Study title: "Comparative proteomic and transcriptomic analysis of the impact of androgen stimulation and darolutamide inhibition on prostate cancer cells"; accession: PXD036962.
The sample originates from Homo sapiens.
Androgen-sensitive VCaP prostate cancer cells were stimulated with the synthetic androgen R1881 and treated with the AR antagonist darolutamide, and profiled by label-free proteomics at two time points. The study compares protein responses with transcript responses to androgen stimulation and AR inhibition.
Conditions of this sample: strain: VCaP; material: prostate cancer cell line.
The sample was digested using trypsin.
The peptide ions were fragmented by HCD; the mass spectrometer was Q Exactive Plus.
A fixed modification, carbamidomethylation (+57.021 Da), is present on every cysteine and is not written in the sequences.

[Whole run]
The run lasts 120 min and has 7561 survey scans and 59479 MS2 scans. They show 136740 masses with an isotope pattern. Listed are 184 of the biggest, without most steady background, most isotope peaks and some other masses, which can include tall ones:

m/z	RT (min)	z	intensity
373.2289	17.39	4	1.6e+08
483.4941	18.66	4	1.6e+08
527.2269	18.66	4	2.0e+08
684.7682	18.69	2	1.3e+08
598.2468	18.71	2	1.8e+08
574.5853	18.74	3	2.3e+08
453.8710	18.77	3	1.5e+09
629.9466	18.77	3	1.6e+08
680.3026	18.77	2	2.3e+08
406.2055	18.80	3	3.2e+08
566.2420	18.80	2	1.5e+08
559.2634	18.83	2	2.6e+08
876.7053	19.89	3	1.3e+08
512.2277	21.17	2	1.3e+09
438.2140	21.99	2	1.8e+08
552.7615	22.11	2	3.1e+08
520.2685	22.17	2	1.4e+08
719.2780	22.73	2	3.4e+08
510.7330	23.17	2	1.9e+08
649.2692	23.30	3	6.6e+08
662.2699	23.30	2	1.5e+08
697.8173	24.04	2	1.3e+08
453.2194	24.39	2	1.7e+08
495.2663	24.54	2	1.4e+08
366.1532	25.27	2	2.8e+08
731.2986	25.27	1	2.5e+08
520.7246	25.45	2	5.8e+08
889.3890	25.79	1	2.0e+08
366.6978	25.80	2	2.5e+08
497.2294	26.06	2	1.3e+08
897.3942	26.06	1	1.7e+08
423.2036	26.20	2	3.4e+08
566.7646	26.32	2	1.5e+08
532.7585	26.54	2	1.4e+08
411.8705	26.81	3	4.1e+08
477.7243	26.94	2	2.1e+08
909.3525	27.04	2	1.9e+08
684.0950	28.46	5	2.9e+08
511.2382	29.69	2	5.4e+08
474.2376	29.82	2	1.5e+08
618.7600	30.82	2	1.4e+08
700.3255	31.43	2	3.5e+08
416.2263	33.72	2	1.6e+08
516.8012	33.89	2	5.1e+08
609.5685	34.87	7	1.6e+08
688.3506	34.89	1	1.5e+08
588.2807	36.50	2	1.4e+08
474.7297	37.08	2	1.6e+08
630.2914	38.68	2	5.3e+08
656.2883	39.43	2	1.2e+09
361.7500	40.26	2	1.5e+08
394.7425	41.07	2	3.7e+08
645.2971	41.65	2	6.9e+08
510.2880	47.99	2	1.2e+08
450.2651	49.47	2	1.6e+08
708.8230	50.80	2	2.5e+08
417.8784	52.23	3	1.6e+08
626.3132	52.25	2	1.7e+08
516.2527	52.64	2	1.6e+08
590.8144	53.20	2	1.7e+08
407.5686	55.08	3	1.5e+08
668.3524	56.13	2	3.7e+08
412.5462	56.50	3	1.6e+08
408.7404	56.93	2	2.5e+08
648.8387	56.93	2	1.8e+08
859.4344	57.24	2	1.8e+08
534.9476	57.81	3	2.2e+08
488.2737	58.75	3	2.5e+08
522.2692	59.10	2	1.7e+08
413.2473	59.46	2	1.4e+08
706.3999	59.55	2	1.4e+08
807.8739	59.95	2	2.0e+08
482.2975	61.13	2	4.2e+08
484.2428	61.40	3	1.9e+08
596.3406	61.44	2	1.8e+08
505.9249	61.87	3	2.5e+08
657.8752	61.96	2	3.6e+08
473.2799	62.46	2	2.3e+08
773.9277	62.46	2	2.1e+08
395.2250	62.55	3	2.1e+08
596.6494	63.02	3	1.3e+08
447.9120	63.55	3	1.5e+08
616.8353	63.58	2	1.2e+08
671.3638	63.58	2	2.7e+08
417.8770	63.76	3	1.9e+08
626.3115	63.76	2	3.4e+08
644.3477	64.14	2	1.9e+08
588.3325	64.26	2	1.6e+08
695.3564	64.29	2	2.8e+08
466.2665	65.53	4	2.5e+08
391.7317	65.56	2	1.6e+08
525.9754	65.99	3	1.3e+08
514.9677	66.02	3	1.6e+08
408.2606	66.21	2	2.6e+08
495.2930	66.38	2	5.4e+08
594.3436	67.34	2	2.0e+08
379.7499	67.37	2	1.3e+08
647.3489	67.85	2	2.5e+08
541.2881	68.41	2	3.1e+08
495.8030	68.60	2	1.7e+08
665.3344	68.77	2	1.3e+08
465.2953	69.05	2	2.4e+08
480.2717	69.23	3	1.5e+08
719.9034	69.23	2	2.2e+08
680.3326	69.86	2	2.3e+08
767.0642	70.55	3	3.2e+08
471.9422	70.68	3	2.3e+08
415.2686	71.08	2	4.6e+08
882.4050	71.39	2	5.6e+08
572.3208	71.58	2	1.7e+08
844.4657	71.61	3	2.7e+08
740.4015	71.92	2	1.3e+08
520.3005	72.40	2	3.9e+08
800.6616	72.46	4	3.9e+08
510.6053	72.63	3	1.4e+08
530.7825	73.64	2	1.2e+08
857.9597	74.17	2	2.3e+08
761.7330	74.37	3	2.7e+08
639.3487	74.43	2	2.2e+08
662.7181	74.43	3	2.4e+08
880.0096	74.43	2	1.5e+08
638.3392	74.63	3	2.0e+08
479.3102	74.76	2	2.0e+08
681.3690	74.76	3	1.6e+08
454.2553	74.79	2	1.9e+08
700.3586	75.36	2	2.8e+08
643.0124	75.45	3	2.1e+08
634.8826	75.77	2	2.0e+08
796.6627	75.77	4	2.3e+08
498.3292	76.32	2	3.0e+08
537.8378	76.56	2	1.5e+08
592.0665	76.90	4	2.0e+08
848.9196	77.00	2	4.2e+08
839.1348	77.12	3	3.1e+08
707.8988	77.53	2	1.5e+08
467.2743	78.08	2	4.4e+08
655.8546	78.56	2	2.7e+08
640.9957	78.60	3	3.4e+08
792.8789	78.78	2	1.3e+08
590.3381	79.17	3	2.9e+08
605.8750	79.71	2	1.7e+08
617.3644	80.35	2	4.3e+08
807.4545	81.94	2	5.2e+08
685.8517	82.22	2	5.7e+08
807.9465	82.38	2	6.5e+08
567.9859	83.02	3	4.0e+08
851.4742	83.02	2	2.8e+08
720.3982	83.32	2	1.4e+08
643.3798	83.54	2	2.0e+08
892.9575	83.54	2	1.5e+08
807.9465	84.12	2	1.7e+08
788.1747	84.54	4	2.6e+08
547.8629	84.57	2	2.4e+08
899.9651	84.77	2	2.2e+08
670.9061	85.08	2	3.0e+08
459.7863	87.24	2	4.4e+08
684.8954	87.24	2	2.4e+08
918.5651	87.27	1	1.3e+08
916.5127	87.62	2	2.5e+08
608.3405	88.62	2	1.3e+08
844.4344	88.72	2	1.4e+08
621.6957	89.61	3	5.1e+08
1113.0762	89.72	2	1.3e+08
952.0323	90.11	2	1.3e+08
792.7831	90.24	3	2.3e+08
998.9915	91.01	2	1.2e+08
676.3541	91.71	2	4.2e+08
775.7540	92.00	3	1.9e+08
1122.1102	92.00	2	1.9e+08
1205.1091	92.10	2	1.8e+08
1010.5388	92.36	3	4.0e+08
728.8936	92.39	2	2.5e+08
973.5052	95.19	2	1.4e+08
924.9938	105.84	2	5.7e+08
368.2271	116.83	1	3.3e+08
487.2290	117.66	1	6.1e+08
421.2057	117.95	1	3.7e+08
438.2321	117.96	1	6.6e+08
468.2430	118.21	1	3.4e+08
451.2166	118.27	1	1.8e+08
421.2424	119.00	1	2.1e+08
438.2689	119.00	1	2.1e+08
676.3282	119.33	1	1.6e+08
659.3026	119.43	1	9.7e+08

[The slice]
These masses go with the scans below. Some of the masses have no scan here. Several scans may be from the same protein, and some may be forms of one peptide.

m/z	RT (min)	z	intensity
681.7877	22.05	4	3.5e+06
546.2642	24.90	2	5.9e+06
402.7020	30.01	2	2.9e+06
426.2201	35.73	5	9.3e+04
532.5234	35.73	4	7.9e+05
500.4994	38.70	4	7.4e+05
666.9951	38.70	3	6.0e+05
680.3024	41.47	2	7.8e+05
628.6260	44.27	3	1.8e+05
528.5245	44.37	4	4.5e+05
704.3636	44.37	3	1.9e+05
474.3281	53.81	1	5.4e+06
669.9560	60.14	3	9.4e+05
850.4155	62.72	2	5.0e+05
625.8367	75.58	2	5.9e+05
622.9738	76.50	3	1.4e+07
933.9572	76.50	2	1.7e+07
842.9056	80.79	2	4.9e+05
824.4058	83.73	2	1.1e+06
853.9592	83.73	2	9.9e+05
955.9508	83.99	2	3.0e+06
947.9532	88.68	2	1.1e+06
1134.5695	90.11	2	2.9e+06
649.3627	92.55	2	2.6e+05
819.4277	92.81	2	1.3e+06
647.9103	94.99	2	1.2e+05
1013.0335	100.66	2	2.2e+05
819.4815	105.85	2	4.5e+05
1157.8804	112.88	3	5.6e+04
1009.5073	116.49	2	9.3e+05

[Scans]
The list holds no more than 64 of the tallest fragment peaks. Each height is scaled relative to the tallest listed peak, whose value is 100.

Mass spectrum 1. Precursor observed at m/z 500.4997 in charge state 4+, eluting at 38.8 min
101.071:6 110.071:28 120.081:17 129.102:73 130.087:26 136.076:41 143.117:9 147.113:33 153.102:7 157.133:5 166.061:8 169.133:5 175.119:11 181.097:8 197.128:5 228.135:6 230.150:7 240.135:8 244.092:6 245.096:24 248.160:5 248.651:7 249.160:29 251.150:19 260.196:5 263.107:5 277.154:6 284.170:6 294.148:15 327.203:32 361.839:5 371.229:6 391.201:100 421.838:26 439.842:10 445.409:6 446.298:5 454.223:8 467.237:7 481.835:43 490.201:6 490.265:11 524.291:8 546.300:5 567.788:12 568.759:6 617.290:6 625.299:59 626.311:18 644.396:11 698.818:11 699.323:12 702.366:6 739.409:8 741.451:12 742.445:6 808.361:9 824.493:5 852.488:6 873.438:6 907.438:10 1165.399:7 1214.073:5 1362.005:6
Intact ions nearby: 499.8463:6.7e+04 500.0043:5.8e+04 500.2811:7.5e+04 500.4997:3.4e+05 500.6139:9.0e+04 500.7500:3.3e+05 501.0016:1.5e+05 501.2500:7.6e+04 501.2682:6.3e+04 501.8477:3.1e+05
Proposed peptides:
  LYEQHHVVQDM(ox)LVPM(ox)K	99%
Protein: Delta(24)-sterol reductase (DHCR24, Q15392)
Ion assignments: y3 at 391.201, y1-H2O at 129.102, b10++ at 625.299, Y immonium at 136.076, y1 at 147.113, y3-CH4SO at 327.203, a2 at 249.160, H immonium at 110.071, y1-NH3 at 130.087, int PM(ox) at 245.096, y2 at 294.148, b11++ M+1 at 699.323, b9++ at 567.788, b11++ at 698.818, y4 at 490.265, b7 at 907.438, b6 at 808.361, b7++ at 454.223, y2-CH4SO at 230.150, b2 at 277.154, Q immonium at 101.071, int VQ at 228.135, int QD at 244.092, int VP at 197.128, int VP-CO at 169.133

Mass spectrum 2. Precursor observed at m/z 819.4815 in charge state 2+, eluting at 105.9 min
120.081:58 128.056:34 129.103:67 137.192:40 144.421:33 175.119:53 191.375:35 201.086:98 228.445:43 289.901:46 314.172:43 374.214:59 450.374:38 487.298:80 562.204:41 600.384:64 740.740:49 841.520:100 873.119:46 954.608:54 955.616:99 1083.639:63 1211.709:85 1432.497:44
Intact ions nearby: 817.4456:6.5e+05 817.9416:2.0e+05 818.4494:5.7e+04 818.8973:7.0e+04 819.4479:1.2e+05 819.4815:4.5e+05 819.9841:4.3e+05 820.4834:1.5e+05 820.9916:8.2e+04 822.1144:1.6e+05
Proposed peptides:
  EALLQELQLIIAQR	99%
Protein: Protein WWC3 (WWC3, Q9ULE0)
Ion assignments: y7 at 841.520, b2 at 201.086, y10 at 1211.709, y4 at 487.298, y5 at 600.384, y9 at 1083.639, y3 at 374.214, y8 at 954.608, y1 at 175.119, b3 at 314.172

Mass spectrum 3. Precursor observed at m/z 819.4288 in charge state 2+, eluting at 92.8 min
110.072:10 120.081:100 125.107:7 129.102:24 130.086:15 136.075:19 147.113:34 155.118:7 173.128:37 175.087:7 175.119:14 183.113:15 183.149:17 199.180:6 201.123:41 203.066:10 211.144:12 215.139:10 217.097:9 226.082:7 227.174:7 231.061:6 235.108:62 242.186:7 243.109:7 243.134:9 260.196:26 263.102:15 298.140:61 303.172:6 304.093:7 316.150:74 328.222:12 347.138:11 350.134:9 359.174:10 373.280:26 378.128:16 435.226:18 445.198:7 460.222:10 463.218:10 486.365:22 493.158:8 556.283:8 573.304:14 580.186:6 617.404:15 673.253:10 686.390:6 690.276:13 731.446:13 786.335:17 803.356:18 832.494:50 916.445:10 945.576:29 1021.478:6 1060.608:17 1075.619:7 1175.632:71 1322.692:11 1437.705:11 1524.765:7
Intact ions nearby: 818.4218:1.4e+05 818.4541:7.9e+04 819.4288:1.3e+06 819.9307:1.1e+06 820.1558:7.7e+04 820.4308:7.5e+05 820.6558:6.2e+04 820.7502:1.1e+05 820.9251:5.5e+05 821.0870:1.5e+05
Proposed peptides:
  LSDFN(deam)DITNMLLLK	99%
Protein: DNA-dependent protein kinase catalytic subunit (PRKDC, P78527)
Ion assignments: F immonium at 120.081, b3 at 316.150, y10 at 1175.632, int DF-CO at 235.108, b3-H2O at 298.140, y7 at 832.494, b2 at 201.123, a2 at 173.128, y1 at 147.113, y8 at 945.576, y2 at 260.196, y3 at 373.280, y1-H2O at 129.102, y4 at 486.365, a4 at 435.226, y9 at 1060.608, int DFN(deam) at 378.128, y5 at 617.404, b2-H2O at 183.113, int DF at 263.102, y1-NH3 at 130.086, y6 at 731.446, y11 at 1322.692, int TNM at 347.138, int NML at 359.174, b4 at 463.218, int ITNM at 460.222, int SD at 203.066, int IT at 215.139, int SDF at 350.134, int DFN(deam)D at 493.158, int LL at 227.174, y13 at 1524.765, y2-H2O at 242.186, int N(deam)D at 231.061, int LL-CO at 199.180

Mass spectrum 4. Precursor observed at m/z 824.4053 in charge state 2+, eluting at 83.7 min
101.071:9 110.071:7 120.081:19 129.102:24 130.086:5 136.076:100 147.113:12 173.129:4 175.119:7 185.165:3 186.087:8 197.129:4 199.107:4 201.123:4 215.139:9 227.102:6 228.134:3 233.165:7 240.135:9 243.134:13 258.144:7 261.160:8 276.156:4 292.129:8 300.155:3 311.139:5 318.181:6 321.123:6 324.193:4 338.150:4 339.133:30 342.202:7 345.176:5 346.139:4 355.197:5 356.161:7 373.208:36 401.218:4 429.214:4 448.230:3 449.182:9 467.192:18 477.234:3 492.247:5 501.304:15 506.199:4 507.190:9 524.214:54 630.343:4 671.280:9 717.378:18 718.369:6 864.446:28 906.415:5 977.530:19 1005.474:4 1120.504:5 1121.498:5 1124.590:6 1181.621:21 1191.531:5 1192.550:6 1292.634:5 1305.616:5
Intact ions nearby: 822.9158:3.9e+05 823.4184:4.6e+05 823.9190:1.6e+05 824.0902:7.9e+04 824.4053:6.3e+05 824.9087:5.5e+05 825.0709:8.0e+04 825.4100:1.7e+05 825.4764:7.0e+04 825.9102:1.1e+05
Proposed peptides:
  (fo)-FYQGFLFSEKPEK	85%
Protein: DNA-dependent protein kinase catalytic subunit (PRKDC, P78527)
Ion assignments: Y immonium at 136.076, b4 at 524.214, y3 at 373.208, b2 at 339.133, y7 at 864.446, y1-H2O at 129.102, y10 at 1181.621, F immonium at 120.081, y8 at 977.530, y6 at 717.378, b3 at 467.192, y4 at 501.304, y1 at 147.113, b3-H2O at 449.182, b5 at 671.280, Q immonium at 101.071, b4-NH3 at 507.190, int YQ at 292.129, int QG at 186.087, int FL at 261.160, int FL-CO at 233.165, y2-H2O at 258.144, int PE at 227.102, y9 at 1124.590, b2-H2O at 321.123, int GFL at 318.181, y3-H2O at 355.197, int SEK at 345.176, y1-NH3 at 130.086, a2 at 311.139, int FSEK at 492.247, b4-H2O at 506.199, int PE-CO at 199.107, y2 at 276.156, y5 at 630.343, int LFSE at 477.234

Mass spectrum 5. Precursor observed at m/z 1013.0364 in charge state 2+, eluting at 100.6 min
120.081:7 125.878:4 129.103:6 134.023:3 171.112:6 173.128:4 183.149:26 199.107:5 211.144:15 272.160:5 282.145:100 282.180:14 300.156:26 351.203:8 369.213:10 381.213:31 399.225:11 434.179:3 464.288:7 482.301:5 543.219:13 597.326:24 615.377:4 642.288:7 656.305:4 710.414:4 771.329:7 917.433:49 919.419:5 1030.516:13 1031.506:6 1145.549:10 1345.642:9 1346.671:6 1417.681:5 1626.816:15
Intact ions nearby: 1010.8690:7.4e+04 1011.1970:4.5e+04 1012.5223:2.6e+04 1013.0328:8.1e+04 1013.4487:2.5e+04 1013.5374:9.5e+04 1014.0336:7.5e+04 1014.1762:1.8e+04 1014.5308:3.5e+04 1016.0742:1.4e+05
Proposed peptides:
  (fo)-GLTVPIASIDIPSGWDVEK	35%
Protein: NAD(P)H-hydrate epimerase (NAXE, Q8NCW5), if the peptide is right
Ion assignments: b3-H2O at 282.145, y8 at 917.433, b4-H2O at 381.213, b3 at 300.156, int PI-CO at 183.149, int PIASID at 597.326, y15 at 1626.816, int PI at 211.144, int PIA at 282.180, int PSGWD at 543.219, y9 at 1030.516, b4 at 399.225, int PIAS at 369.213, y10 at 1145.549, y12 at 1345.642, int PSGWDV at 642.288, a2 at 171.112, y1-H2O at 129.103, a3 at 272.160, b2 at 199.107

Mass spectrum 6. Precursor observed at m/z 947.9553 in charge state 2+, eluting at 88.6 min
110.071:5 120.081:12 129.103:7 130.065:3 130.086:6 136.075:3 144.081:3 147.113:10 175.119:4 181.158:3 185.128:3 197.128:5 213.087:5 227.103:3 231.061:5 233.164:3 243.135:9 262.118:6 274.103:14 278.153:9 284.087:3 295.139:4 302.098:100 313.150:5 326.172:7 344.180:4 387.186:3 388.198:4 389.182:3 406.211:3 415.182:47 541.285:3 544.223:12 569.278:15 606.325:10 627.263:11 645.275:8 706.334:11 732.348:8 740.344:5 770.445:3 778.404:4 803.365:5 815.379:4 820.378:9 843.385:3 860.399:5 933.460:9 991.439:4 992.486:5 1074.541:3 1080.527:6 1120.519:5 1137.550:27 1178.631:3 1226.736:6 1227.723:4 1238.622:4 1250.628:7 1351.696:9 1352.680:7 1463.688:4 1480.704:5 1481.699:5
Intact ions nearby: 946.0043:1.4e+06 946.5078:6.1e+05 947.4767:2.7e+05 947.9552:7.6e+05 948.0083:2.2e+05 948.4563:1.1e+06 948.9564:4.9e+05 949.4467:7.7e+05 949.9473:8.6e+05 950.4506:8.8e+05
Proposed peptides:
  (fo)-SDALETLGFLNHYQMK	90%
Protein: Heterogeneous nuclear ribonucleoprotein L (HNRNPL, P14866)
Ion assignments: b3 at 302.098, b4 at 415.182, y9 at 1137.550, y4 at 569.278, a3 at 274.103, b5 at 544.223, F immonium at 120.081, y5 at 706.334, b6-H2O at 627.263, y1 at 147.113, int LE at 243.135, y6 at 820.378, y7 at 933.460, y2 at 278.153, b6 at 645.275, y12-NH3++ at 732.348, y10 at 1250.628, int LET-H2O at 326.172, y1-H2O at 129.103, y1-NH3 at 130.086, y8 at 1080.527, b2 at 231.061, b7-H2O at 740.344, H immonium at 110.071, y9-NH3 at 1120.519, int LET at 344.180, b8 at 815.379, y3-H2O at 388.198, y12-NH3 at 1463.688, a4 at 387.186, Y immonium at 136.075, y3 at 406.211, int AL at 185.128, b3-H2O at 284.087, y3-NH3 at 389.182

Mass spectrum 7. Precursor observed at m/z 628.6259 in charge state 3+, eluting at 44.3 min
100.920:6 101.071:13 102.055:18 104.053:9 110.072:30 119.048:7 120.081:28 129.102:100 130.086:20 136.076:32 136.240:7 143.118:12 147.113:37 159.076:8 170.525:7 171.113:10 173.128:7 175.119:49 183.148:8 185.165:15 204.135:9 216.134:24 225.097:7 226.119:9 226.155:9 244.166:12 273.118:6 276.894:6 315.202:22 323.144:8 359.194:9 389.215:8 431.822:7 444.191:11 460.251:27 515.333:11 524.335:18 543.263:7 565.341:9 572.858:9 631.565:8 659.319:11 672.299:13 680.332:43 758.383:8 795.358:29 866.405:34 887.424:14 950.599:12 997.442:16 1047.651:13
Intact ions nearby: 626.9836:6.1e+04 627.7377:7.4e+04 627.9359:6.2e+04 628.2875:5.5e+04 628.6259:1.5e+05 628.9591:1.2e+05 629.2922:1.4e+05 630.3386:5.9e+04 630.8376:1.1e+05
Proposed peptides:
  SKPGAAM(ox)VEMADGYAVDR	99%
Protein: Heterogeneous nuclear ribonucleoprotein L (HNRNPL, P14866)
Ion assignments: y1 at 175.119, y6 at 680.332, y8 at 866.405, Y immonium at 136.076, y7 at 795.358, y4 at 460.251, b2 at 216.134, E immonium at 102.055, y9 at 997.442, b9 at 887.424, b7 at 659.319, int PGAAM(ox) at 444.191, M immonium at 104.053, int PGA at 226.119, y3 at 389.215, b8 at 758.383, y2-NH3 at 273.118

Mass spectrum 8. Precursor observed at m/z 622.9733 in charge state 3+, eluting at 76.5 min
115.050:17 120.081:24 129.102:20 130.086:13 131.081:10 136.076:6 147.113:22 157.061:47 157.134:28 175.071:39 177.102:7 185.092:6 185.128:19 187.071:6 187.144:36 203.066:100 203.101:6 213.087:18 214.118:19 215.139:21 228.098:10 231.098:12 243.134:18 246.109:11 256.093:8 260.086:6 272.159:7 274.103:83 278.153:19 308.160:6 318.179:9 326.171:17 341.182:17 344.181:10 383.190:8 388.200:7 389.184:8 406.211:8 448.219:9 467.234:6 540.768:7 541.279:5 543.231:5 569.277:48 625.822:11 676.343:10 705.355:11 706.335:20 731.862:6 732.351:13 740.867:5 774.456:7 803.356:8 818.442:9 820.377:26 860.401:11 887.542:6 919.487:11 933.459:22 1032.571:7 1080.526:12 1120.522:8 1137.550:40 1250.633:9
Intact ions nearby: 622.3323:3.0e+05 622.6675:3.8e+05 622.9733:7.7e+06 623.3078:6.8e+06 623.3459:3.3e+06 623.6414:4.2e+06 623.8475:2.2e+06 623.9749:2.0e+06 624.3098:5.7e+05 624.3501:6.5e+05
Against scan 6, the neutral mass is about 28.00 Da lighter. Shared peaks include scan 6's y3, y4, y5, y6, y7, y8, y9 and y10. Moved by the same mass: scan 6's b2 to 203.066, b3 to 274.103.
Proposed peptides:
  SDALETLGFLNHYQMK	99%
Protein: Heterogeneous nuclear ribonucleoprotein L (HNRNPL, P14866)
Ion assignments: b2 at 203.066, b3 at 274.103, y4 at 569.277, y9 at 1137.550, a2 at 175.071, int TL-CO at 187.144, int AL-CO at 157.134, y6 at 820.377, F immonium at 120.081, y7 at 933.459, y1 at 147.113, int TL at 215.139, y5 at 706.335, y1-H2O at 129.102, y2 at 278.153, int AL at 185.128, int ET-H2O at 213.087, int LE at 243.134, int LET-H2O at 326.171, y12-NH3++ at 732.351, y1-NH3 at 130.086, y8 at 1080.526, int ET at 231.098, y10++ at 625.822, a3 at 246.109, int LET at 344.181, y11++ at 676.343, int LGF at 318.179, y10 at 1250.633, y3 at 406.211, y3-NH3 at 389.184, y6-NH3 at 803.356, b3-H2O at 256.093, y9-NH3 at 1120.522, int TLG at 272.159, y3-H2O at 388.200, y8++ at 540.768, y12-H2O++ at 731.862, Y immonium at 136.076, int ET-CO at 203.101, int DA at 187.071, y7++ at 467.234, int NHYQ at 543.231, y12++ at 740.867
Another precursor seems to contribute: VNLTLGSIWDK, charge 2, m/z 623.35; its peaks: b2 at 214.118, y3 at 448.219, y6 at 705.355, y7 at 818.442, y8 at 919.487, y9 at 1032.571

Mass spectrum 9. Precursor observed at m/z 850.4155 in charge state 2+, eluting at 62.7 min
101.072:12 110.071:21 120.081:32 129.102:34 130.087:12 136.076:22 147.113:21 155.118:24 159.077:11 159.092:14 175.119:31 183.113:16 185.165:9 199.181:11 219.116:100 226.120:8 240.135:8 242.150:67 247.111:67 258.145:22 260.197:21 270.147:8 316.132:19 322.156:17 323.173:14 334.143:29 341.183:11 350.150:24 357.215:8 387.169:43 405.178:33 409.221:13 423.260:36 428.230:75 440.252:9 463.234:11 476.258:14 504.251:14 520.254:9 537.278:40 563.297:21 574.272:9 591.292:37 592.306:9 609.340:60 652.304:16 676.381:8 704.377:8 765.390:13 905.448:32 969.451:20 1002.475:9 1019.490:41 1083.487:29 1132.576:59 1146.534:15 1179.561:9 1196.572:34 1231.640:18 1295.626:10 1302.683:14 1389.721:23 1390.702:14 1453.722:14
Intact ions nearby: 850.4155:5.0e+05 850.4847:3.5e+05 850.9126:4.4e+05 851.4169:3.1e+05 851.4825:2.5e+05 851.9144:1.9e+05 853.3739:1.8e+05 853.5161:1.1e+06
Proposed peptides:
  M(ox)VSAVLNGM(ox)LDQSFR	90%
Protein: DNA-dependent protein kinase catalytic subunit (PRKDC, P78527)
Ion assignments: a2 at 219.116, b2 at 247.111, y10-CH4SO at 1132.576, b4-H2O at 387.169, y9-CH4SO at 1019.490, y4 at 537.278, y10 at 1196.572, b4 at 405.178, F immonium at 120.081, y8-CH4SO at 905.448, y1 at 175.119, b3 at 334.143, y9 at 1083.487, int VSA at 258.145, y8 at 969.451, b3-H2O at 316.132, y11-CH4SO at 1231.640, y5 at 652.304, b2-CH4SO at 183.113, y12-CH4SO at 1302.683, y13 at 1453.722, b5 at 504.251, y6 at 765.390, y3 at 409.221, Q immonium at 101.072, b4-CH4SO at 341.183, y4-NH3 at 520.254, b5-CH4SO at 440.252, int VSA-H2O at 240.135, int VSAV at 357.215, b3-CH4SO at 270.147

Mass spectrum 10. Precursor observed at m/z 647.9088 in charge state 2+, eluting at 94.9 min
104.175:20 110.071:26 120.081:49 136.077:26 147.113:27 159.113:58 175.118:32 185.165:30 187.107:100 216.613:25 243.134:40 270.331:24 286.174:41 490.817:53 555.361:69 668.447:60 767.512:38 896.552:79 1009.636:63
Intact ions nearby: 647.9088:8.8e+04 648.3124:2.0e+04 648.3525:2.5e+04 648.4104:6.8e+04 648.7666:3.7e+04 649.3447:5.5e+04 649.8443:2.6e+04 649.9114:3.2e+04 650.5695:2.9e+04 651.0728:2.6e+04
Proposed peptides:
  SVVLEVLPLLGR	99%
Protein: Diacylglycerol kinase theta (DGKQ, P52824)
Ion assignments: b2 at 187.107, y8 at 896.552, y5 at 555.361, y9 at 1009.636, y6 at 668.447, a2 at 159.113, b3 at 286.174, int LE at 243.134, y7 at 767.512, y1 at 175.118

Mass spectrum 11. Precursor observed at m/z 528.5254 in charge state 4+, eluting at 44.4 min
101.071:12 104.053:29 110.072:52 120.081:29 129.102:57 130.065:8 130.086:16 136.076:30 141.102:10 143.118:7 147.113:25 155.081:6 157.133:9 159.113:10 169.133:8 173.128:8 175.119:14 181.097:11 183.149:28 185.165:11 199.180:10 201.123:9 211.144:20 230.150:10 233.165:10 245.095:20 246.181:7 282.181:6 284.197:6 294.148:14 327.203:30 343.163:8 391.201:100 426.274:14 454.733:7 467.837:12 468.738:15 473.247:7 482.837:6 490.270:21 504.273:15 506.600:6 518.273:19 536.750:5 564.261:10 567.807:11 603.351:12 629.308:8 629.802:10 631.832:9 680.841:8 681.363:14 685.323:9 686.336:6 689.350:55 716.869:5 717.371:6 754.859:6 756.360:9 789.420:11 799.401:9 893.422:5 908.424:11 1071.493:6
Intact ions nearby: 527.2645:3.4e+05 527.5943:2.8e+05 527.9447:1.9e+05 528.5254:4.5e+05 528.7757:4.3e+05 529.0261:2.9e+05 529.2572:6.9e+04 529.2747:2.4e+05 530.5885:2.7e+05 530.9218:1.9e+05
Relative to scan 1, this peptide measures about 112.10 Da heavier. Recurring here: scan 1's y1, y2, y3 and y4.
Proposed peptides:
  KLYEQHHVVQDMLVPM(ox)K	99%
Protein: Delta(24)-sterol reductase (DHCR24, Q15392)
Ion assignments: y3 at 391.201, y1-H2O at 129.102, b11++ at 689.350, H immonium at 110.072, Y immonium at 136.076, y3-CH4SO at 327.203, M immonium at 104.053, y1 at 147.113, y4 at 490.270, int PM(ox) at 245.095, b8++ at 518.273, y1-NH3 at 130.086, b7++ at 468.738, y2 at 294.148, y4-CH4SO at 426.274, Q immonium at 101.071, y5 at 603.351, b9++ at 567.807, y2-CH4SO at 230.150, b10++ at 631.832, int VQD at 343.163, b11-NH3++ at 680.841, y4-NH3 at 473.247, y6-NH3 at 717.371

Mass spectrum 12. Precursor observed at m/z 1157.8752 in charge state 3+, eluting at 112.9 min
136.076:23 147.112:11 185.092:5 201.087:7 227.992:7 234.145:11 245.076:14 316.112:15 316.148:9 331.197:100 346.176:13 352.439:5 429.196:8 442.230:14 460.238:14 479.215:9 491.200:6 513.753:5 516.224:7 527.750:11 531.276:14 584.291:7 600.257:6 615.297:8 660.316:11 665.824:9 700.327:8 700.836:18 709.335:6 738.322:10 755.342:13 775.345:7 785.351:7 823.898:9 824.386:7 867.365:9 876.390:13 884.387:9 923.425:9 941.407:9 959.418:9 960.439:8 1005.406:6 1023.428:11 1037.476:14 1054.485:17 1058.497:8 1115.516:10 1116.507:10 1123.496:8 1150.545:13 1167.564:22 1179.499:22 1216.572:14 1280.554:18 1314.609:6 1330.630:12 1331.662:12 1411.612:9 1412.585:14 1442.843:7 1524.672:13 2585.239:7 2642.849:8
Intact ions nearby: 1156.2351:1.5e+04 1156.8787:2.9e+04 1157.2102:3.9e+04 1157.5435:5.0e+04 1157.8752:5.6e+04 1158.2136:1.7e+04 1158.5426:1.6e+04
Proposed peptides:
  QENHFVEGLLYSLDEAVIMTGVM(ox)TDEAEPSK isolated at M+3	99%
Protein: Delta(24)-sterol reductase (DHCR24, Q15392)
Ion assignments: y3 at 331.197, Y immonium at 136.076, b10 at 1167.564, y11 at 1179.499, y12 at 1280.554, b12-NH3++ at 700.836, b9 at 1054.485, int DEA at 316.112, y4-H2O at 442.230, y4 at 460.238, y5 at 531.276, b9-NH3 at 1037.476, int DE at 245.076, b6 at 755.342, y14 at 1524.672, b10-NH3 at 1150.545, int IMT at 346.176, y8 at 876.390, b11 at 1330.630, y1 at 147.112, y2 at 234.145, y6 at 660.316, y9 at 1023.428, b9++ at 527.750, b6-NH3 at 738.322, y11-CH4SO at 1115.516, int SLD at 316.148, b16++ at 923.425, b7-NH3 at 867.365, b7 at 884.387, y13 at 1411.612, b11++ at 665.824, b8 at 941.407, b12-H2O++ at 700.327, int LDEA at 429.196, y10-CH4SO at 1058.497, b10++ at 584.291, y24 at 2585.239, y7 at 775.345, int EA at 201.087, b4-H2O at 491.200, y9-H2O at 1005.406, b12++ at 709.335, int PS at 185.092

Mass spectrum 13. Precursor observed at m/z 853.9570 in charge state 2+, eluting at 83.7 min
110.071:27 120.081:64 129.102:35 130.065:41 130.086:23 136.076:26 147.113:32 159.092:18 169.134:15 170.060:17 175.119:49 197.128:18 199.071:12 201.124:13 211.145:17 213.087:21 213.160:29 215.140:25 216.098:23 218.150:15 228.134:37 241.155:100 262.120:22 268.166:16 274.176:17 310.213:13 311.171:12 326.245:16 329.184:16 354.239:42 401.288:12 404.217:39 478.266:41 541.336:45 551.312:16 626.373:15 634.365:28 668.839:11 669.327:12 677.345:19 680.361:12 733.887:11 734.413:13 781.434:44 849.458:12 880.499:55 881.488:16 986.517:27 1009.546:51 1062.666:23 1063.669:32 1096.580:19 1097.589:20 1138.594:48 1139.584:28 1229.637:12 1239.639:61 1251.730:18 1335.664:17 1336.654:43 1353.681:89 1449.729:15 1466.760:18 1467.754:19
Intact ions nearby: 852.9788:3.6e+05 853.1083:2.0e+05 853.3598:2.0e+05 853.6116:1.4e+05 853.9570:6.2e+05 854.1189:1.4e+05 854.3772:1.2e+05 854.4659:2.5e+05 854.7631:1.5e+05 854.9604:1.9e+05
Proposed peptides:
  (fo)-LVINTEEVFRPYAK	90%
Protein: DNA-dependent protein kinase catalytic subunit (PRKDC, P78527)
Ion assignments: b2 at 241.155, y11 at 1353.681, F immonium at 120.081, y10 at 1239.639, y7 at 880.499, y8 at 1009.546, y9 at 1138.594, y6 at 781.434, y11-NH3 at 1336.654, b3 at 354.239, y4 at 478.266, int IN at 228.134, y1-H2O at 129.102, y1 at 147.113, a2 at 213.160, y5 at 634.365, Y immonium at 136.076, int NT at 216.098, y1-NH3 at 130.086, y12 M+1 at 1467.754, y11++ at 677.345, y12 at 1466.760, y11-H2O at 1335.664, a3 at 326.245, b5-H2O at 551.312, int INT at 329.184, y2 at 218.150, y12-NH3 at 1449.729, y2-NH3 at 201.124, b6-H2O at 680.361, int INT-H2O at 311.171, y12++ at 733.887

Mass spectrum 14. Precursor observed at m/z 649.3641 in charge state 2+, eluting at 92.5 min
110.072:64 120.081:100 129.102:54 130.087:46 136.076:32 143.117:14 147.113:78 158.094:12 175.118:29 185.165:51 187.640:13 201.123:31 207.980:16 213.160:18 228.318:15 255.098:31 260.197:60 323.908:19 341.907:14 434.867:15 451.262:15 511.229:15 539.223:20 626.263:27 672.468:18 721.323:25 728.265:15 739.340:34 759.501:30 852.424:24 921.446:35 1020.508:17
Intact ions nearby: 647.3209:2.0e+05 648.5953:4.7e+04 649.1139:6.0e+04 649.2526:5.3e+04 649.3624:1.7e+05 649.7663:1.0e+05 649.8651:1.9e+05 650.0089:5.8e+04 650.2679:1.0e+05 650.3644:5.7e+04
Proposed peptides:
  (fo)-EPFHSILSVLK	90%
Protein: NAD(P)H-hydrate epimerase (NAXE, Q8NCW5)
Ion assignments: F immonium at 120.081, y1 at 147.113, H immonium at 110.072, y2 at 260.197, y1-H2O at 129.102, int VL-CO at 185.165, y1-NH3 at 130.087, b8-H2O at 921.446, b6 at 739.340, int SI at 201.123, b2 at 255.098, y7 at 759.501, b5 at 626.263, b6-H2O at 721.323, b7 at 852.424, b4 at 539.223, y6 at 672.468, int VL at 213.160, b9-H2O at 1020.508, a4 at 511.229

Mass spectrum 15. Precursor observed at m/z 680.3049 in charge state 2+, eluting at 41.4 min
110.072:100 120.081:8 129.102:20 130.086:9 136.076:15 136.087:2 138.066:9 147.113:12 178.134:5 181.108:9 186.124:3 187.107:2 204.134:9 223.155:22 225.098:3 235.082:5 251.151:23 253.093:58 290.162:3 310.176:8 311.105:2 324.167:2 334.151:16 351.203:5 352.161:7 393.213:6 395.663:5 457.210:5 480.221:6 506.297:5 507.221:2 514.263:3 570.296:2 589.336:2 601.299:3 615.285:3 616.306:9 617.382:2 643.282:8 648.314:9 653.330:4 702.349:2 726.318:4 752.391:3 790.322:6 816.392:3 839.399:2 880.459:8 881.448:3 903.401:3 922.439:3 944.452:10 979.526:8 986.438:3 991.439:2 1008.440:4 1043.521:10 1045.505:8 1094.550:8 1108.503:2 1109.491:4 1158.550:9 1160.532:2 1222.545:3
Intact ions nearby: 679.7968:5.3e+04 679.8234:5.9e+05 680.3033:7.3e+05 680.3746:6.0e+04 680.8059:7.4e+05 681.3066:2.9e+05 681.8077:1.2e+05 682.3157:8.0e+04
Proposed peptides:
  HDVGAYM(ox)LM(ox)YK	99%
Protein: DNA-dependent protein kinase catalytic subunit (PRKDC, P78527)
Ion assignments: H immonium at 110.072, b2 at 253.093, y1-H2O at 129.102, b3-H2O at 334.151, Y immonium at 136.076, y1 at 147.113, y8-CH4SO at 944.452, y9-CH4SO at 1043.521, y10-CH4SO at 1158.550, y1-NH3 at 130.086, b6 at 643.282, y2 at 310.176, b3 at 352.161, b7 at 790.322, y3-CH4SO at 393.213, b5 at 480.221, b2-H2O at 235.082, b7++ at 395.663, y3 at 457.210, y4-CH4SO at 506.297, b7-CH4SO at 726.318, y5-CH4SO at 653.330, a6 at 615.285, y10 at 1222.545, b8 at 903.401, y6-CH4SO at 816.392, b9-CH4SO at 986.438, a2 at 225.098, y4 at 570.296, b8-CH4SO at 839.399, a3 at 324.167, int YM(ox) at 311.105
Another precursor seems to contribute: HLTSM(ox)ATSYFGK, charge 2, m/z 679.82; its peaks: y2 at 204.134, b2 at 251.151, y3 at 351.203, y4 at 514.263, y5 at 601.299, y6 at 702.349, b9 at 1008.440, y10 at 1108.503

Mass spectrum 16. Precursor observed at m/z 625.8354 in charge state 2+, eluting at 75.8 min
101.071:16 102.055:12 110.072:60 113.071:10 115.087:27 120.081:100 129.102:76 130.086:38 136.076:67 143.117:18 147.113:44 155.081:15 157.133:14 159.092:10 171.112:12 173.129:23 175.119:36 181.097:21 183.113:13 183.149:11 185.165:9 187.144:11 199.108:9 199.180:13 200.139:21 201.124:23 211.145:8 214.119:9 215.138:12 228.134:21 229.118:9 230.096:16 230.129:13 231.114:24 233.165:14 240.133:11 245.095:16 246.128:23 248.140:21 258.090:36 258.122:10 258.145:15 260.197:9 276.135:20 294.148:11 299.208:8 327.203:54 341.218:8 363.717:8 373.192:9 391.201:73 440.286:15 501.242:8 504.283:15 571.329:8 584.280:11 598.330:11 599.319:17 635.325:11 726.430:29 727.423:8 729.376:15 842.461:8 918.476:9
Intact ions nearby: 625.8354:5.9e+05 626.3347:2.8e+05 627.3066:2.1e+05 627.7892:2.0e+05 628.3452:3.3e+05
Proposed peptides:
  QFINLMLPM(ox)K	99%
Protein: DNA-dependent protein kinase catalytic subunit (PRKDC, P78527)
Ion assignments: F immonium at 120.081, y1-H2O at 129.102, y3 at 391.201, y3-CH4SO at 327.203, y1 at 147.113, y1-NH3 at 130.086, a2 at 248.140, b2 at 276.135, b5-NH3 at 599.319, a1 at 101.071, b6-H2O at 729.376, y4-CH4SO at 440.286, y4 at 504.283, b5-H2O at 598.330, y2 at 294.148, y5 at 635.325, b2-H2O at 258.122, y3-H2O at 373.192, int INL at 341.218, b7-H2O at 842.461, y5-CH4SO at 571.329

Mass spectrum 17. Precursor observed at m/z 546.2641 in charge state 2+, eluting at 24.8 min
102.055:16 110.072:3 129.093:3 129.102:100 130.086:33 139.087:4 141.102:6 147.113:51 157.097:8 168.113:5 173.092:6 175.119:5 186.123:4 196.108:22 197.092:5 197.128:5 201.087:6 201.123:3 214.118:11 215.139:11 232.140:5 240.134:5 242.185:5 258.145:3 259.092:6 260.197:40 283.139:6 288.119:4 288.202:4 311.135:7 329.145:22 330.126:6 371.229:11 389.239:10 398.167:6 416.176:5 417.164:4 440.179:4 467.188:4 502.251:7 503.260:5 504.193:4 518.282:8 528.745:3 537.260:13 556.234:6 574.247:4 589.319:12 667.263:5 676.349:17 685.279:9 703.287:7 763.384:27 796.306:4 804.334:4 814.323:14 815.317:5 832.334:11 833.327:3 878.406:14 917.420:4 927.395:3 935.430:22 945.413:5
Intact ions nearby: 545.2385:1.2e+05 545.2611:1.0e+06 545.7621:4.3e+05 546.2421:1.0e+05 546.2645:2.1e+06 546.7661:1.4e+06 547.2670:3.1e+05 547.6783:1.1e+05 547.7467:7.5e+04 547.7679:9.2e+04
Proposed peptides:
  (fo)-KGDSSAEELK	90%
Protein: Large ribosomal subunit protein eL13 (RPL13, P26373)
Ion assignments: a1 at 129.102, y1 at 147.113, y2 at 260.197, y1-NH3 at 130.086, y7 at 763.384, b2-H2O at 196.108, b3 at 329.145, y9 at 935.430, y6 at 676.349, E immonium at 102.055, b8-H2O at 814.323, y8 at 878.406, p-H2O++ at 537.260, y5 at 589.319, y3-H2O at 371.229, b8 at 832.334, b2 at 214.118, y3 at 389.239, b7-H2O at 685.279, b1 at 157.097, y4 at 518.282, b7 at 703.287, b3-H2O at 311.135, b6-H2O at 556.234, int AE-CO at 173.092, int AE at 201.087, int EE at 259.092, b4-H2O at 398.167, b9 at 945.413, y2-H2O at 242.185, b2-NH3 at 197.092, b4 at 416.176, a8 at 804.334, b6 at 574.247, y9-H2O at 917.420, int SAEE at 417.164, a2 at 186.123, int SAE at 288.119

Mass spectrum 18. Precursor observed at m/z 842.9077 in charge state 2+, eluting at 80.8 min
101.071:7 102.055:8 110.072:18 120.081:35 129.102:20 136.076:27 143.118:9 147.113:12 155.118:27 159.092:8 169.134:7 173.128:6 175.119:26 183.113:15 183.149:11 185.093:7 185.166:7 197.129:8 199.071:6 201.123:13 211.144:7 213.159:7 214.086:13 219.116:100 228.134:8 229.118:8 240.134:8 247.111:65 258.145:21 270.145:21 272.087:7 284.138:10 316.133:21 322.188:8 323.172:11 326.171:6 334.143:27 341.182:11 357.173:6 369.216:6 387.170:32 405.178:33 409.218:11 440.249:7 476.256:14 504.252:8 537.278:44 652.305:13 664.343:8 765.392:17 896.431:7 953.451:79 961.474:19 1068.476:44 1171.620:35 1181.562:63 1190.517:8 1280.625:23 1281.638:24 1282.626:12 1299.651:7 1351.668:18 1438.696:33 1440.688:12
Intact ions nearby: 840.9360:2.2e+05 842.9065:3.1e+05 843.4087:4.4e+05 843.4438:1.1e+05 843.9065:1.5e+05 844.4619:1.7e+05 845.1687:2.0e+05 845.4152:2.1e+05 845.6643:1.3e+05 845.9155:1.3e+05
Against scan 9, the neutral mass is about 15.02 Da lighter. Recurring here: scan 9's b3, b4, b5, y1, y3, y4, y5 and y6. Moved by the same mass: scan 9's y9 to 1068.476, y10 to 1181.562, y13 to 1438.696.
Proposed peptides:
  M(ox)VSAVLN(deam)GMLDQSFR	99%
Protein: DNA-dependent protein kinase catalytic subunit (PRKDC, P78527)
Ion assignments: a2 at 219.116, y8 at 953.451, b2 at 247.111, y10 at 1181.562, y4 at 537.278, y9 at 1068.476, F immonium at 120.081, y13 at 1438.696, b4 at 405.178, b4-H2O at 387.170, b3 at 334.143, y1 at 175.119, y11 M+1 at 1281.638, y11 at 1280.625, b3-H2O at 316.133, b3-CH4SO at 270.145, int VSA at 258.145, y12 at 1351.668, y6 at 765.392, b2-CH4SO at 183.113, a5 at 476.256, int LN(deam)-CO at 201.123, y5 at 652.305, b4-CH4SO at 341.182, y3 at 409.218, b5 at 504.252, int VSA-H2O at 240.134, int LN(deam) at 229.118, y2 at 322.188, y7 at 896.431, int VL at 213.159, int VL-CO at 185.166, Q immonium at 101.071, b5-CH4SO at 440.249

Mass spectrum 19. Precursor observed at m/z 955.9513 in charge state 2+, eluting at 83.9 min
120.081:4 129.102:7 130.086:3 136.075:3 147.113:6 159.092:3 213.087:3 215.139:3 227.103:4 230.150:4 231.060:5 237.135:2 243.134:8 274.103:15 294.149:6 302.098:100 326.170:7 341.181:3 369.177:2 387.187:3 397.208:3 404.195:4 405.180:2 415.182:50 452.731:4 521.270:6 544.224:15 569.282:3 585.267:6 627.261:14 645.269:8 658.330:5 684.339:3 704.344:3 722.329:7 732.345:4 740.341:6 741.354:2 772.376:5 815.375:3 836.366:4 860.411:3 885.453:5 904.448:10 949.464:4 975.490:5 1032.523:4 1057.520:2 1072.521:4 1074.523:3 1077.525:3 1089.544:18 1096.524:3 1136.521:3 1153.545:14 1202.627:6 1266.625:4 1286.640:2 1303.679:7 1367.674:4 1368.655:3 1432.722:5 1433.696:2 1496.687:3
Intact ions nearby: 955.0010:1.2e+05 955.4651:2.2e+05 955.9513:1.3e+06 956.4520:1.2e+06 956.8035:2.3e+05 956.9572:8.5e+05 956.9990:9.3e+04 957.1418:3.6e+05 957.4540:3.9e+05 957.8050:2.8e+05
Compared with scan 6, this peptide measures about 15.99 Da heavier. The peaks in common include scan 6's b2, b3, b4, b5, b6, b8 and y1. Moved by the same mass: scan 6's y2 to 294.149, y4 to 585.267, y5 to 722.329, y6 to 836.366, y7 to 949.464.
Proposed peptides:
  (fo)-SDALETLGFLNHYQM(ox)K	90%
Protein: Heterogeneous nuclear ribonucleoprotein L (HNRNPL, P14866)
Ion assignments: b3 at 302.098, b4 at 415.182, y9-CH4SO at 1089.544, b5 at 544.224, a3 at 274.103, y9 at 1153.545, b6-H2O at 627.261, int LE at 243.134, b6 at 645.269, y11-CH4SO at 1303.679, y5 at 722.329, y1-H2O at 129.102, y2 at 294.149, y10-CH4SO at 1202.627, y4 at 585.267, y4-CH4SO at 521.270, y1 at 147.113, b7-H2O at 740.341, y6-CH4SO at 772.376, y7-CH4SO at 885.453, y5-CH4SO at 658.330, b2 at 231.060, y12-CH4SO at 1432.722, y11 at 1367.674, y3-H2O at 404.195, y6 at 836.366, y7 at 949.464, F immonium at 120.081, y8-CH4SO at 1032.523, y10 at 1266.625, y2-CH4SO at 230.150, y1-NH3 at 130.086, Y immonium at 136.075, a4 at 387.187, b8 at 815.375, y8 at 1096.524, int TL at 215.139, y11++ at 684.339, y9-NH3 at 1136.521, y3-NH3 at 405.180, b10-H2O at 1057.520

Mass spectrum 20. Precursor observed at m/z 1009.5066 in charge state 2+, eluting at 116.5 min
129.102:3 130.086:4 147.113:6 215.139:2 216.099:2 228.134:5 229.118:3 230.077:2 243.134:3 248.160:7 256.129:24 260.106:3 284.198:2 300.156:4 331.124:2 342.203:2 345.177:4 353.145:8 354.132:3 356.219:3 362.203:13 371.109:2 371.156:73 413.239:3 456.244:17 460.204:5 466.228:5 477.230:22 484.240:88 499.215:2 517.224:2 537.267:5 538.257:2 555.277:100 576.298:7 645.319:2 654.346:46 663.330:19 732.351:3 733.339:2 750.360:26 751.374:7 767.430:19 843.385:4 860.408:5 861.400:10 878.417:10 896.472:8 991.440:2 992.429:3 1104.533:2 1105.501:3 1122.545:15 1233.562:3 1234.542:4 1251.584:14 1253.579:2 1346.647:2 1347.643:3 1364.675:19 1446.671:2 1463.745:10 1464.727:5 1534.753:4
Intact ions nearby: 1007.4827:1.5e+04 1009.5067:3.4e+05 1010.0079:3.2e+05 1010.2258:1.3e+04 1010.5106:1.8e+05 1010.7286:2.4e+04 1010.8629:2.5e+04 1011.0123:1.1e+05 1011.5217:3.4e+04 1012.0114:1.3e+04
Proposed peptides:
  (fo)-NLDLAVLELMQSSVDNTK	90%
Protein: DNA-dependent protein kinase catalytic subunit (PRKDC, P78527)
Ion assignments: b5 at 555.277, b4 at 484.240, b3 at 371.156, b6 at 654.346, y7 at 750.360, b2 at 256.129, y4 at 477.230, y12 at 1364.675, b7 at 767.430, y6 at 663.330, a4 at 456.244, y10 at 1122.545, y11 at 1251.584, y3 at 362.203, y13 at 1463.745, y8 at 878.417, y8-NH3 at 861.400, b8 at 896.472, b3-H2O at 353.145, y5 at 576.298, y2 at 248.160, y1 at 147.113, b4-H2O at 466.228, a2 at 228.134, b5-H2O at 537.267, y8-H2O at 860.408, y4-NH3 at 460.204, int DLA at 300.156, y1-NH3 at 130.086, y3-NH3 at 345.177, int LEL at 356.219, b3-NH3 at 354.132, y1-H2O at 129.102, int MQ at 260.106, y12-NH3 at 1347.643, int LD at 229.118, int LDLA at 413.239, int LE at 243.134, y9-NH3 at 992.429, y7-H2O at 732.351, int DNT at 331.124, y7-NH3 at 733.339, int LDL at 342.203, y6-H2O at 645.319, int QS at 216.099, int LE-CO at 215.139, y10-H2O at 1104.533, int DN at 230.077, int LAV at 284.198

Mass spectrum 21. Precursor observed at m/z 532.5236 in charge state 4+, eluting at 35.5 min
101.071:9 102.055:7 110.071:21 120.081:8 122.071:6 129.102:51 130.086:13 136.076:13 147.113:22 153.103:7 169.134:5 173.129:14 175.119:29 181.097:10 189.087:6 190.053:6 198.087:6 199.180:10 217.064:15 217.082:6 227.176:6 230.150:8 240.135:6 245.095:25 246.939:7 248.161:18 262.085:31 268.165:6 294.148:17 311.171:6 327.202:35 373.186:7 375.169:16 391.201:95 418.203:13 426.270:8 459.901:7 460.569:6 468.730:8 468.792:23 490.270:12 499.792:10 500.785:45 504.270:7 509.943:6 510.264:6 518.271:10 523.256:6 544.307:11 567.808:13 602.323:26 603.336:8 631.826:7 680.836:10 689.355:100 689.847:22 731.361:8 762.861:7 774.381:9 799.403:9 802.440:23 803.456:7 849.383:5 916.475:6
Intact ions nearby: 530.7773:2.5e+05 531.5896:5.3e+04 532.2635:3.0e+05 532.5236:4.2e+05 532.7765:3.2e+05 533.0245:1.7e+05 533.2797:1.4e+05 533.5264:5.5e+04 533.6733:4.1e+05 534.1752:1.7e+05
Relative to scan 11, the neutral mass is about 15.99 Da heavier. Recurring here: that scan's b8++, b9++, b10++, b11++, y1, y2, y3 and y4.
Proposed peptides:
  KLYEQHHVVQDM(ox)LVPM(ox)K	99%
Protein: Delta(24)-sterol reductase (DHCR24, Q15392)
Ion assignments: b11++ at 689.355, y3 at 391.201, y1-H2O at 129.102, y3-CH4SO at 327.202, y1 at 147.113, H immonium at 110.071, y2 at 294.148, Y immonium at 136.076, b9++ at 567.808, y1-NH3 at 130.086, y4 at 490.270, b11-NH3++ at 680.836, b8++ at 518.271, Q immonium at 101.071, b6 at 799.403, y4-CH4SO at 426.270, y2-CH4SO at 230.150, b7++ at 468.730, E immonium at 102.055, b12++ at 762.861, b11+++ at 459.901, b10++ at 631.826

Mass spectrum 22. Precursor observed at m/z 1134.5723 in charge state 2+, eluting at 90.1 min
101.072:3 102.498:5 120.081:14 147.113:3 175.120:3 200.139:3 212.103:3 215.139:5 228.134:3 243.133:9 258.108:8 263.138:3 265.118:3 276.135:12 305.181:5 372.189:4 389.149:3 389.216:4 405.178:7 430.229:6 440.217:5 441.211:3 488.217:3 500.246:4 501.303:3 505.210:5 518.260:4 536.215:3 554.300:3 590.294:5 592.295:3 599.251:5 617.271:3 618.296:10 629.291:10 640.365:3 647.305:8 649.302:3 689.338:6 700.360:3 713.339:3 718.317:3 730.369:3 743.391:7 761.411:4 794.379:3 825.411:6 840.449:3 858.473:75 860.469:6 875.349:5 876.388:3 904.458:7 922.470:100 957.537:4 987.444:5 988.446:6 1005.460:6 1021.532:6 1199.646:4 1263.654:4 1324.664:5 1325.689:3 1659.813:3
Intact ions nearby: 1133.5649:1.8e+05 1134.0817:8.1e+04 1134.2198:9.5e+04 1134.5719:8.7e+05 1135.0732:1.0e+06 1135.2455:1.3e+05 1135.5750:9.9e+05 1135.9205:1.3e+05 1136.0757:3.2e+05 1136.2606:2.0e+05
Proposed peptides:
  ELFQEMNIELVPPYM(ox)IASK	99%
Protein: Actin-like protein 6A (ACTL6A, O96019)
Ion assignments: y8 at 922.470, y8-CH4SO at 858.473, F immonium at 120.081, int FQ at 276.135, b5-H2O at 629.291, int PPYM(ox)I at 618.296, b2 at 243.133, b5 at 647.305, int QE at 258.108, y8-H2O at 904.458, int FQE at 405.178, b8 at 1005.460, y9 at 1021.532, b8-NH3 at 988.446, y7 at 825.411, b8-H2O at 987.444, int PPYM(ox) at 505.210, a2 at 215.139, y3 at 305.181, b7-NH3 at 875.349, y11 at 1263.654, b4 at 518.260, b4-H2O at 500.246, int LFQ at 389.216, b3-H2O at 372.189, y9-CH4SO at 957.537, int NI-CO at 200.139, int QEM at 389.149, y1 at 147.113, y5-CH4SO at 501.303, int FQEM at 536.215, Q immonium at 101.072, int EMNI at 488.217, int NI at 228.134

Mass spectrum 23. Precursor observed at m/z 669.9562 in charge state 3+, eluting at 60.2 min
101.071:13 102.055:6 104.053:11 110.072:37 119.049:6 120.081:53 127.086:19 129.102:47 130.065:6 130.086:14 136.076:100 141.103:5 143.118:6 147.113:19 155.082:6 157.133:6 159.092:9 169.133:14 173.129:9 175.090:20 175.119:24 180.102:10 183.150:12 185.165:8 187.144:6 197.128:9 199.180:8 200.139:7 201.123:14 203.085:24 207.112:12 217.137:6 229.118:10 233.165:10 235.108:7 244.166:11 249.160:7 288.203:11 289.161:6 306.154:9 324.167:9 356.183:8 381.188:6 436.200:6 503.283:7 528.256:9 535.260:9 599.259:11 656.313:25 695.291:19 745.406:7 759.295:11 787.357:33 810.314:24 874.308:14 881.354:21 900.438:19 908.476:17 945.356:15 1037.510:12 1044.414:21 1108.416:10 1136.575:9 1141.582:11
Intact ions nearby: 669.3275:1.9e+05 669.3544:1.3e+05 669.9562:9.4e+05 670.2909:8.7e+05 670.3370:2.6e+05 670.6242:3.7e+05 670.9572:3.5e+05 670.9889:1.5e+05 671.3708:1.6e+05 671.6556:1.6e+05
Proposed peptides:
  SVHGFQMLYADCYM(ox)NR	99%
Protein: Delta(24)-sterol reductase (DHCR24, Q15392)
Ion assignments: Y immonium at 136.076, F immonium at 120.081, H immonium at 110.072, b7 at 787.357, b6 at 656.313, y1 at 175.119, y6-CH4SO at 810.314, y7-CH4SO at 881.354, y8-CH4SO at 1044.414, y5-CH4SO at 695.291, b8 at 900.438, y7 at 945.356, y6 at 874.308, Q immonium at 101.071, int YA-CO at 207.112, M immonium at 104.053, y4 at 599.259, y5 at 759.295, y8 at 1108.416, b3-H2O at 306.154, y4-CH4SO at 535.260, b5 at 528.256, b3 at 324.167, int YA at 235.108, y2 at 289.161, b4 at 381.188, y3 at 436.200

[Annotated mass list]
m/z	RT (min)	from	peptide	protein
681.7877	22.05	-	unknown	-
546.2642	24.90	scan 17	(fo)-KGDSSAEELK	RPL13
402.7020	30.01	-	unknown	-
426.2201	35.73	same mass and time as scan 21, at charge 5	KLYEQHHVVQDM(ox)LVPM(ox)K	DHCR24
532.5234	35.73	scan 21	KLYEQHHVVQDM(ox)LVPM(ox)K	DHCR24
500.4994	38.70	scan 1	LYEQHHVVQDM(ox)LVPM(ox)K	DHCR24
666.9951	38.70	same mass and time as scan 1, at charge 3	LYEQHHVVQDM(ox)LVPM(ox)K	DHCR24
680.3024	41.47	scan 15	HDVGAYM(ox)LM(ox)YK	PRKDC
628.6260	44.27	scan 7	SKPGAAM(ox)VEMADGYAVDR	HNRNPL
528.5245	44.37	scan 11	KLYEQHHVVQDMLVPM(ox)K	DHCR24
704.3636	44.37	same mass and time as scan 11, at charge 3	KLYEQHHVVQDMLVPM(ox)K	DHCR24
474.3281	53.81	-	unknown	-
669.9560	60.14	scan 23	SVHGFQMLYADCYM(ox)NR	DHCR24
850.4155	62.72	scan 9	M(ox)VSAVLNGM(ox)LDQSFR	PRKDC
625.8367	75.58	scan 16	QFINLMLPM(ox)K	PRKDC
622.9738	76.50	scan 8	SDALETLGFLNHYQMK	HNRNPL
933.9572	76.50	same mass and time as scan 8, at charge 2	SDALETLGFLNHYQMK	HNRNPL
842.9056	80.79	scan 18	M(ox)VSAVLN(deam)GMLDQSFR	PRKDC
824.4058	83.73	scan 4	(fo)-FYQGFLFSEKPEK	PRKDC
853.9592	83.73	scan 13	(fo)-LVINTEEVFRPYAK	PRKDC
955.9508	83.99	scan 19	(fo)-SDALETLGFLNHYQM(ox)K	HNRNPL
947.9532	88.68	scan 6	(fo)-SDALETLGFLNHYQMK	HNRNPL
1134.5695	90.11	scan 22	ELFQEMNIELVPPYM(ox)IASK	ACTL6A
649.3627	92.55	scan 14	(fo)-EPFHSILSVLK	NAXE
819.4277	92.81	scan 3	LSDFN(deam)DITNMLLLK	PRKDC
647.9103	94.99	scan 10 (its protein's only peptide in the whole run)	SVVLEVLPLLGR	DGKQ (rests on one peptide)
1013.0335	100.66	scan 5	(fo)-GLTVPIASIDIPSGWDVEK (only a guess)	NAXE, if the peptide is right
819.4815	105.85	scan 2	EALLQELQLIIAQR	WWC3
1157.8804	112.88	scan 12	QENHFVEGLLYSLDEAVIMTGVM(ox)TDEAEPSK isolated at M+3	DHCR24
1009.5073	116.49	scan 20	(fo)-NLDLAVLELMQSSVDNTK	PRKDC

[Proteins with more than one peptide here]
- Scans 1, 11, 12, 21 and 23: 4 peptides of Delta(24)-sterol reductase (DHCR24, Q15392). These scans cover residues 262-292, 376-392 and 463-478 of its 516 residues.
- Scans 3, 4, 9, 13, 15, 16, 18 and 20: 7 peptides of DNA-dependent protein kinase catalytic subunit (PRKDC, P78527). These scans cover residues 1574-1606, 1961-1973, 2149-2162, 3656-3669, 3850-3860 and 3966-3975 of its 4128 residues.
- Scans 6, 7, 8 and 19: 2 peptides of Heterogeneous nuclear ribonucleoprotein L (HNRNPL, P14866). These scans cover residues 417-434 and 553-568 of its 589 residues.